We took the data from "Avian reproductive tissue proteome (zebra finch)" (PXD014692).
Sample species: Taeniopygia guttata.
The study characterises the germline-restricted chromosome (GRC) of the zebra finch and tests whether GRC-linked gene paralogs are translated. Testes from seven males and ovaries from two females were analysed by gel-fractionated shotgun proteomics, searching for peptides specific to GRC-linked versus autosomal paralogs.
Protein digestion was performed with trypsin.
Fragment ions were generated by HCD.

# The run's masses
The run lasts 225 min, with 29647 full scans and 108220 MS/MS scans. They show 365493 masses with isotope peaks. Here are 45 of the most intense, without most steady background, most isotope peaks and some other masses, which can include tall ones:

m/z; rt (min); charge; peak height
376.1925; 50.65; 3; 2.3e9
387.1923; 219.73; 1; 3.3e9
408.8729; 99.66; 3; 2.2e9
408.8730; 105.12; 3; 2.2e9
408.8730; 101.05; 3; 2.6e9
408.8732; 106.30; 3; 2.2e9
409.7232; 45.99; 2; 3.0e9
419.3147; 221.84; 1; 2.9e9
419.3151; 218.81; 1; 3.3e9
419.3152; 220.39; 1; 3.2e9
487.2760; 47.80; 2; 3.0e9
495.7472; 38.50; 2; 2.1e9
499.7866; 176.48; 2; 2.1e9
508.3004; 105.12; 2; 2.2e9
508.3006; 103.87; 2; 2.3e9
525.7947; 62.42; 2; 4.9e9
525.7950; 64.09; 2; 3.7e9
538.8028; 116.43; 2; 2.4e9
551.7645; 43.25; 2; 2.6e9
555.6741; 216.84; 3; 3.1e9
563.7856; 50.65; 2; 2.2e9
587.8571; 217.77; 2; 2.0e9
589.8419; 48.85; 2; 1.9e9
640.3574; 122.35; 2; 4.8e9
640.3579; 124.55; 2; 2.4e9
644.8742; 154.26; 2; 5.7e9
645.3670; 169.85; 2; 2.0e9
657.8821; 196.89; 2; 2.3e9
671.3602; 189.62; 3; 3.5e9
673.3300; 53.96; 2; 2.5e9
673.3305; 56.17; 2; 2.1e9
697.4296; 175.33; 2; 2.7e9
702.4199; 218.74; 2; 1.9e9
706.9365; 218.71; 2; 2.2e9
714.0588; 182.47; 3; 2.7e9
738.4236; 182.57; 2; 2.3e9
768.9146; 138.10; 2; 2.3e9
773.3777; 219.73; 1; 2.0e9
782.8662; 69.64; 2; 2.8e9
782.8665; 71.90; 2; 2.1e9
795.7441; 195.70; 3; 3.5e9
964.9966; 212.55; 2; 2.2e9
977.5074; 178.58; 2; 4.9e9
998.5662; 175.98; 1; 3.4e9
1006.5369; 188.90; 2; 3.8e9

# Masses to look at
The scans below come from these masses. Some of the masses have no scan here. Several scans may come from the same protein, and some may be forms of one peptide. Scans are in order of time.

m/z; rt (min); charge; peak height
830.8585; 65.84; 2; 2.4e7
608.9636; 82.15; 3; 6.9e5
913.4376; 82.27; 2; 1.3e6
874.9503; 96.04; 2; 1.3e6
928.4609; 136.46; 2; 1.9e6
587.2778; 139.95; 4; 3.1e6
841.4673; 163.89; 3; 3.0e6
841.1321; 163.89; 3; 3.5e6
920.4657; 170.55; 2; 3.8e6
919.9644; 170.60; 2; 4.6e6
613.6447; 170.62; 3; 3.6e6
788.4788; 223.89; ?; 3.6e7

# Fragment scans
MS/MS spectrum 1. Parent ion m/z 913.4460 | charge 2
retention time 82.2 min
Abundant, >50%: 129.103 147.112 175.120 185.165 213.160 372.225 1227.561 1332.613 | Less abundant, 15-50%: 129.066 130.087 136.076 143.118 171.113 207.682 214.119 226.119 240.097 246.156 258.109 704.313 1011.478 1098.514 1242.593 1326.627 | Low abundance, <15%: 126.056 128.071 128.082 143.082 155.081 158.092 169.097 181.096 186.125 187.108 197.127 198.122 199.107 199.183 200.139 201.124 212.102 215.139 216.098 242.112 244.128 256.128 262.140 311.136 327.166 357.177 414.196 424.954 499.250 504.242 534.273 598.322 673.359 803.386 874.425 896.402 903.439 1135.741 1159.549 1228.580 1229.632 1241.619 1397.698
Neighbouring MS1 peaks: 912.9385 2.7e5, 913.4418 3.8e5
Peptide candidates: {"GIEQAVESHAVAEEEAR at M+1": "99%"}
Source protein: MICOS complex subunit MIC60 (IMMT, A0A674HLQ5)
Fragment matches:
175.120 → y1
246.156 → y2
504.242 → y4
704.313 → y6
803.386 → y7
874.425 → y8
1011.478 → y9
1098.514 → y10
1227.561 → y11
1326.627 → y12
171.113 → b2
499.250 → b5
598.322 → b6
158.092 → y1-NH3
143.118 → a2

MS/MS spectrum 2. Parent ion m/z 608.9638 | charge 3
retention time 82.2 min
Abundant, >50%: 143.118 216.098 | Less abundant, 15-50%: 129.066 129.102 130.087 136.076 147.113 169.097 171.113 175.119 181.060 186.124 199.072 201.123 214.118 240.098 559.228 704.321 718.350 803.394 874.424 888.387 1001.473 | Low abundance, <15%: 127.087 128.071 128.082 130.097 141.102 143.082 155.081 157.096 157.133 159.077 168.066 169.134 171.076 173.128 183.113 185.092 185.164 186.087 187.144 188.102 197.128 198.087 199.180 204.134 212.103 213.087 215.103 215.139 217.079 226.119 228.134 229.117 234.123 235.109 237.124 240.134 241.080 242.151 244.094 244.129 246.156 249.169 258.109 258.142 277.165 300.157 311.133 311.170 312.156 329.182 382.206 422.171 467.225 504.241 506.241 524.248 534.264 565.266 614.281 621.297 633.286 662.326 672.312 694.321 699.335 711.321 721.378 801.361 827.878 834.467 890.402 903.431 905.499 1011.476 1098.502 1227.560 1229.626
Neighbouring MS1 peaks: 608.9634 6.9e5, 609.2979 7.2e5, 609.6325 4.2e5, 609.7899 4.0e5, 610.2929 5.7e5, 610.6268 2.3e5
Peptide candidates: {"GIEQAVESHAVAEEEAR": "99%"}
Source protein: MICOS complex subunit MIC60 (IMMT, A0A674HLQ5)
Fragment matches:
175.119 → y1
246.156 → y2
188.102 → y3 2+
504.241 → y4
633.286 → y5
704.321 → y6
803.394 → y7
874.424 → y8
1011.476 → y9
506.241 → y9 2+
1098.502 → y10
1227.560 → y11
614.281 → y11 2+
699.335 → y13 2+
827.878 → y15 2+
171.113 → b2
300.157 → b3
467.225 → b9-H2O 2+
143.118 → a2
242.151 → int AVA

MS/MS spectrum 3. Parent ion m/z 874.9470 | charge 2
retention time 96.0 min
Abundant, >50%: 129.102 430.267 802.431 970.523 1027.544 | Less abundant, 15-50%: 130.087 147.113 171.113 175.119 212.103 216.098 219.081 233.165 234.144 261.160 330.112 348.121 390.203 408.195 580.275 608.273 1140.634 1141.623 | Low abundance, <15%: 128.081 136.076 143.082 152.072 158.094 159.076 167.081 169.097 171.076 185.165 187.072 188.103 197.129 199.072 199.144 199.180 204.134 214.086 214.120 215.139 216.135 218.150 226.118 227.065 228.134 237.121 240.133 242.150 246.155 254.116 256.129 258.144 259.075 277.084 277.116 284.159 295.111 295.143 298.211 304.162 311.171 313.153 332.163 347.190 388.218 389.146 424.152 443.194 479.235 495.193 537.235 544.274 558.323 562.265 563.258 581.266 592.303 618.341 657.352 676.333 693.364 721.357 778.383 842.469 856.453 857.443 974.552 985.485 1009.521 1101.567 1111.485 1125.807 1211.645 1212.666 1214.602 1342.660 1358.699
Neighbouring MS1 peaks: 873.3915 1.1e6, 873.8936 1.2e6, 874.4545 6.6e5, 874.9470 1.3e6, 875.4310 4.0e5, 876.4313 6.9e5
Peptide candidates: {"LFEM(+15.99)ALGPAPSSTPVSK at M+1": "99%"}
Source protein: MICOS complex subunit MIC60 (IMMT, A0A674HLQ5)
Fragment matches:
147.113 → y1
234.144 → y2
430.267 → y4
618.341 → y6
802.431 → y8
970.523 → y10
1027.544 → y11
1140.634 → y12
1211.645 → y13
1358.699 → y14
261.160 → b2
390.203 → b3
537.235 → b4
608.273 → b5
721.357 → b6
778.383 → b7
129.102 → y1-H2O
130.087 → y1-NH3
216.135 → y2-H2O
856.453 → y9-NH3
1009.521 → y11-H2O
544.274 → b5-CH4SO
233.165 → a2
693.364 → a6
169.097 → int PA
171.113 → int LG
197.129 → int PV
219.081 → int M(+15.99)A
226.118 → int GPA
242.150 → int ALG
256.129 → int APS
259.075 → int EM(+15.99)-H2O
277.084 → int EM(+15.99)
277.116 → int FE
284.159 → int PVS
330.112 → int EM(+15.99)A-H2O
332.163 → int M(+15.99)AL
348.121 → int EM(+15.99)A
424.152 → int FEM(+15.99)
495.193 → int FEM(+15.99)A

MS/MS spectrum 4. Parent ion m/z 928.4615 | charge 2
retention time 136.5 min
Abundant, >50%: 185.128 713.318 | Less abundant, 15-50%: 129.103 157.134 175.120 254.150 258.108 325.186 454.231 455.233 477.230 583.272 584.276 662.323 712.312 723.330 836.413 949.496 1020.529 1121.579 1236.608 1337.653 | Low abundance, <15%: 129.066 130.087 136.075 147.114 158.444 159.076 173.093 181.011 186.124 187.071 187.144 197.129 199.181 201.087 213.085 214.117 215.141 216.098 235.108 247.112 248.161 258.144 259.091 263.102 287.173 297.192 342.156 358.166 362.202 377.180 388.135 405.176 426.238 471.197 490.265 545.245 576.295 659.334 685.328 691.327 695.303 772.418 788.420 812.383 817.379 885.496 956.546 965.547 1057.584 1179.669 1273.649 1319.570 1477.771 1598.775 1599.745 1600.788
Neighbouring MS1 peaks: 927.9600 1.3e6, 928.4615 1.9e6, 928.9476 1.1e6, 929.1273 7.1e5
Peptide candidates: {"IAEGFTDTALIM(+15.99)VDNTK at M+1": "99%"}
Source protein: ER membrane protein complex subunit 8 (EMC8, H0Z0Y3)
Fragment matches:
147.114 → y1
248.161 → y2
362.202 → y3
477.230 → y4
576.295 → y5
723.330 → y6
836.413 → y7
949.496 → y8
1020.529 → y9
1121.579 → y10
1236.608 → y11
1337.653 → y12
185.128 → b2
129.103 → y1-H2O
130.087 → y1-NH3
659.334 → y6-CH4SO
772.418 → y7-CH4SO
885.496 → y8-CH4SO
1057.584 → y10-CH4SO
1273.649 → y12-CH4SO
157.134 → a2
258.108 → int AEG
405.176 → int AEGF

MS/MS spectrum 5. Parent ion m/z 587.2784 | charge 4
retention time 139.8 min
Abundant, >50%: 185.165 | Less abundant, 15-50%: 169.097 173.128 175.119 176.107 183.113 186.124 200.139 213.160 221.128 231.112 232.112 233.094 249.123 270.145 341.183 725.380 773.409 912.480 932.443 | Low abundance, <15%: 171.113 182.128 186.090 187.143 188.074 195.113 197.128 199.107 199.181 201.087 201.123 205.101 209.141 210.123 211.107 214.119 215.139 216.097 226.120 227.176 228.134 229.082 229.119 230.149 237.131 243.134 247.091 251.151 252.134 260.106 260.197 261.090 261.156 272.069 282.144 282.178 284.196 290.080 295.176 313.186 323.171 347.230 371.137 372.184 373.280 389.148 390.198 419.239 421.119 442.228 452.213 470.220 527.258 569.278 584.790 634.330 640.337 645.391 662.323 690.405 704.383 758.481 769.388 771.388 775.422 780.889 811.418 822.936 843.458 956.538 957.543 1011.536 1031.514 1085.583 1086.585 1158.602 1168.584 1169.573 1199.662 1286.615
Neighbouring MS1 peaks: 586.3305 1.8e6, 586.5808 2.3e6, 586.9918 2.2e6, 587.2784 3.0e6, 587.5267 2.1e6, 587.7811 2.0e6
Peptide candidates: {"FTMEC(+57.02)VEPAIHVYELHENK": "99%"}
Source protein: ER membrane protein complex subunit 8 (EMC8, H0Z0Y3)
Fragment matches:
261.156 → y2
390.198 → y3
527.258 → y4
640.337 → y5
214.119 → y5 3+
769.388 → y6
932.443 → y7
1031.514 → y8
1168.584 → y9
584.790 → y9 2+
725.380 → y12 2+
249.123 → b2
372.184 → y3-H2O
780.889 → y13-H2O 2+
231.112 → b2-H2O
221.128 → a2

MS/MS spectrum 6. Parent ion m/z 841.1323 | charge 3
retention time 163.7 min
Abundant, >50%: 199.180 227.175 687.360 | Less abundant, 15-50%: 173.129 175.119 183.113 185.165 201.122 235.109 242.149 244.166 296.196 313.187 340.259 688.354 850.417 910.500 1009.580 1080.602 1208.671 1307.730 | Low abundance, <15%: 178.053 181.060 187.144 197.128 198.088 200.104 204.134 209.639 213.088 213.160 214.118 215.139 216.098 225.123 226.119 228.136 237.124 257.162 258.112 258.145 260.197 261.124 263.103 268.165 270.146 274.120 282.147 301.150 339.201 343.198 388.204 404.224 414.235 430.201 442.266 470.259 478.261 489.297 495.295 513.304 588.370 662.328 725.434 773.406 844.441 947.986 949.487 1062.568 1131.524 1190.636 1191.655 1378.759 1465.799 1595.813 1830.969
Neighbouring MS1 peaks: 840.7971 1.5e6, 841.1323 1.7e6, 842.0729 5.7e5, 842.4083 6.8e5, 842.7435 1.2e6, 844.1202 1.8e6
Peptide candidates: {"VTLQAITAQESAVQAVNAHSQILK at M+1": "99%"}
Source protein: MICOS complex subunit MIC60 (IMMT, A0A674HLQ5)
Fragment matches:
260.197 → y2
187.144 → y3 2+
588.370 → y5
725.434 → y6
910.500 → y8
1009.580 → y9
1080.602 → y10
1208.671 → y11
1307.730 → y12
1378.759 → y13
1465.799 → y14
947.986 → y18 2+
201.122 → b2
442.266 → b4
513.304 → b5
1191.655 → y11-NH3
183.113 → b2-H2O
296.196 → b3-H2O
495.295 → b5-H2O
173.129 → a2
258.145 → int SAV
301.150 → int TAQ
313.187 → int LQA
343.198 → int TLQ
414.235 → int TLQA

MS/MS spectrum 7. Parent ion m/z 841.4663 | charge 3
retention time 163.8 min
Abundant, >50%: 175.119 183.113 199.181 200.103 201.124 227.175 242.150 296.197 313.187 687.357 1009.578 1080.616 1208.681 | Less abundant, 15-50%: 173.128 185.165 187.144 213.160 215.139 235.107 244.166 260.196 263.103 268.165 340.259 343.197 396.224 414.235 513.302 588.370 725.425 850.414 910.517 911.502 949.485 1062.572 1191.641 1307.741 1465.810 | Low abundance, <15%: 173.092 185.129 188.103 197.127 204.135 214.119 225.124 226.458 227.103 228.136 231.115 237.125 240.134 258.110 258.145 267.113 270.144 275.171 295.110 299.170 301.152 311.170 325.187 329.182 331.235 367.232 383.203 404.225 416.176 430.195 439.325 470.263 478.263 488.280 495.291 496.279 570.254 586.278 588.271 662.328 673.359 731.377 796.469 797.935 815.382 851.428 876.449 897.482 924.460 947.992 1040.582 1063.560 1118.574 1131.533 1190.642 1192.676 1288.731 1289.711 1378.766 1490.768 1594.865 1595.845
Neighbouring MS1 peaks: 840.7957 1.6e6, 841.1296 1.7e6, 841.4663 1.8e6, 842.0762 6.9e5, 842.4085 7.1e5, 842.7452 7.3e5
Peptide candidates: {"VTLQAITAQESAVQAVNAHSQILK at M+2": "99%"}
Source protein: MICOS complex subunit MIC60 (IMMT, A0A674HLQ5)
Fragment matches:
260.196 → y2
187.144 → y3 2+
588.370 → y5
725.425 → y6
796.469 → y7
910.517 → y8
1009.578 → y9
1080.616 → y10
1208.681 → y11
1307.741 → y12
1378.766 → y13
1465.810 → y14
1594.865 → y15
797.935 → y15 2+
897.482 → y17 2+
947.992 → y18 2+
201.124 → b2
513.302 → b5
1190.642 → y11-H2O
1191.641 → y11-NH3
1289.711 → y12-H2O
183.113 → b2-H2O
296.197 → b3-H2O
495.291 → b5-H2O
496.279 → b5-NH3
173.128 → a2
240.134 → int SAV-H2O
258.145 → int SAV
299.170 → int AVQ
301.152 → int TAQ
311.170 → int SQI-H2O
313.187 → int LQA
325.187 → int TLQ-H2O
329.182 → int SQI
343.197 → int TLQ
414.235 → int TLQA
416.176 → int AQES
430.195 → int TAQE

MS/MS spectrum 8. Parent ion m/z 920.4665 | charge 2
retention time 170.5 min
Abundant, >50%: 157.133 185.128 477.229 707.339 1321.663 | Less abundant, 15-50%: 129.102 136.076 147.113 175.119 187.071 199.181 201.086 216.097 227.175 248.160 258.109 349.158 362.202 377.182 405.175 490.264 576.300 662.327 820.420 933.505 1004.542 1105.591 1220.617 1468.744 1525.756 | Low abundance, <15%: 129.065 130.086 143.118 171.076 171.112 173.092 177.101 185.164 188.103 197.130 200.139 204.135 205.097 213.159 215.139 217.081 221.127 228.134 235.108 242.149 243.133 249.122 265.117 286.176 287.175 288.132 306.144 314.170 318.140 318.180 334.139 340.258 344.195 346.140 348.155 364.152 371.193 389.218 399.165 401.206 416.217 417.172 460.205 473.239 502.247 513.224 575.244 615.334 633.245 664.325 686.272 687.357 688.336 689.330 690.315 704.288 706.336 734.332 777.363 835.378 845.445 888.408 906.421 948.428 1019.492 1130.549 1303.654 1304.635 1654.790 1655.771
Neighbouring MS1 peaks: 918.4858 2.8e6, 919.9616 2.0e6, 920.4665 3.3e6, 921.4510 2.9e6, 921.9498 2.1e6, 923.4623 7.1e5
Peptide candidates: {"IAEGFTDTALIMVDNTK at M+1": "99%"}
Source protein: ER membrane protein complex subunit 8 (EMC8, H0Z0Y3)
Fragment matches:
147.113 → y1
248.160 → y2
362.202 → y3
477.229 → y4
576.300 → y5
707.339 → y6
820.420 → y7
933.505 → y8
1004.542 → y9
1105.591 → y10
1220.617 → y11
1321.663 → y12
1468.744 → y13
1525.756 → y14
1654.790 → y15
185.128 → b2
314.170 → b3
371.193 → b4
734.332 → b7
835.378 → b8
906.421 → b9
1019.492 → b10
129.102 → y1-H2O
130.086 → y1-NH3
344.195 → y3-H2O
460.205 → y4-NH3
689.330 → y6-H2O
690.315 → y6-NH3
1303.654 → y12-H2O
1304.635 → y12-NH3
888.408 → b9-H2O
157.133 → a2
286.176 → a3
706.336 → a7
173.092 → int TA
177.101 → int GF-CO
187.071 → int EG
188.103 → int NT-CO
199.181 → int LI-CO
201.086 → int AE
205.097 → int GF
216.097 → int NT
217.081 → int TD
221.127 → int FT-CO
227.175 → int LI
249.122 → int FT
258.109 → int AEG
288.132 → int GFT-H2O
306.144 → int GFT
334.139 → int EGF
346.140 → int MVD
364.152 → int FTD
405.175 → int AEGF

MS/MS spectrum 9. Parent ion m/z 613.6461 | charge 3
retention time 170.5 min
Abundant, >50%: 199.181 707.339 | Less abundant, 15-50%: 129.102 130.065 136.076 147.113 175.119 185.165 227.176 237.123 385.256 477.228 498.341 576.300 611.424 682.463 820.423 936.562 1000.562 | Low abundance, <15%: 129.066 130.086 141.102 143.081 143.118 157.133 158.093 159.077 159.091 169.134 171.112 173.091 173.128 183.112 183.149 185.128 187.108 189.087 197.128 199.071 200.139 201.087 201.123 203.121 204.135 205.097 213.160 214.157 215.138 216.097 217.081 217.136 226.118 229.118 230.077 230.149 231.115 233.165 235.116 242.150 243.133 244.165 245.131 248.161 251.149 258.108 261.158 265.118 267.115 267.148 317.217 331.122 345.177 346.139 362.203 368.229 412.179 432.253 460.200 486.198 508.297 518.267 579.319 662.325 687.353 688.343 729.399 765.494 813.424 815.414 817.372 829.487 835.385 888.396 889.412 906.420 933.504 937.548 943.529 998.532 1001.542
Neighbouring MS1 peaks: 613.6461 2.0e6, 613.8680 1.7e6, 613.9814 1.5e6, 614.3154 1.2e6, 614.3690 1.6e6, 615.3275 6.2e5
Peptide candidates: {"IAEGFTDTALIMVDNTK": "99%"}
Source protein: ER membrane protein complex subunit 8 (EMC8, H0Z0Y3)
Fragment matches:
147.113 → y1
248.161 → y2
362.203 → y3
477.228 → y4
576.300 → y5
707.339 → y6
820.423 → y7
933.504 → y8
185.128 → b2
518.267 → b5
835.385 → b8
906.420 → b9
129.102 → y1-H2O
130.086 → y1-NH3
230.149 → y2-H2O
345.177 → y3-NH3
173.091 → y3-NH3 2+
460.200 → y4-NH3
817.372 → b8-H2O
157.133 → a2
258.108 → int AEG
331.122 → int DNT

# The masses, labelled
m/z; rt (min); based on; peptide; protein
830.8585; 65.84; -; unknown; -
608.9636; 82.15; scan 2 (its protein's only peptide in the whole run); GIEQAVESHAVAEEEAR; IMMT (rests on one peptide)
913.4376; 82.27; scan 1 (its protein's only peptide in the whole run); GIEQAVESHAVAEEEAR at M+1; IMMT (rests on one peptide)
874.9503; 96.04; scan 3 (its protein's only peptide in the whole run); LFEM(+15.99)ALGPAPSSTPVSK at M+1; IMMT (rests on one peptide)
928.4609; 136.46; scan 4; IAEGFTDTALIM(+15.99)VDNTK at M+1; EMC8
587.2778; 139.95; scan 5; FTMEC(+57.02)VEPAIHVYELHENK; EMC8
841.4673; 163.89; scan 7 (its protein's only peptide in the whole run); VTLQAITAQESAVQAVNAHSQILK at M+2; IMMT (rests on one peptide)
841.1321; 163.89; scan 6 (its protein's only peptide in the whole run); VTLQAITAQESAVQAVNAHSQILK at M+1; IMMT (rests on one peptide)
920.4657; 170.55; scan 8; IAEGFTDTALIMVDNTK at M+1; EMC8
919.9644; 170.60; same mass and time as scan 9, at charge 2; IAEGFTDTALIMVDNTK; EMC8
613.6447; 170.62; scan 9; IAEGFTDTALIMVDNTK; EMC8
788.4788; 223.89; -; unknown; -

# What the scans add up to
- Scans 1, 2, 3, 6 and 7: 3 peptides of MICOS complex subunit MIC60 (IMMT, A0A674HLQ5). These scans cover residues 123-139, 258-281 and 572-588 of its 780 residues.
- Scans 4, 5, 8 and 9: 2 peptides of ER membrane protein complex subunit 8 (EMC8, H0Z0Y3). These scans cover residues 101-136 of its 196 residues.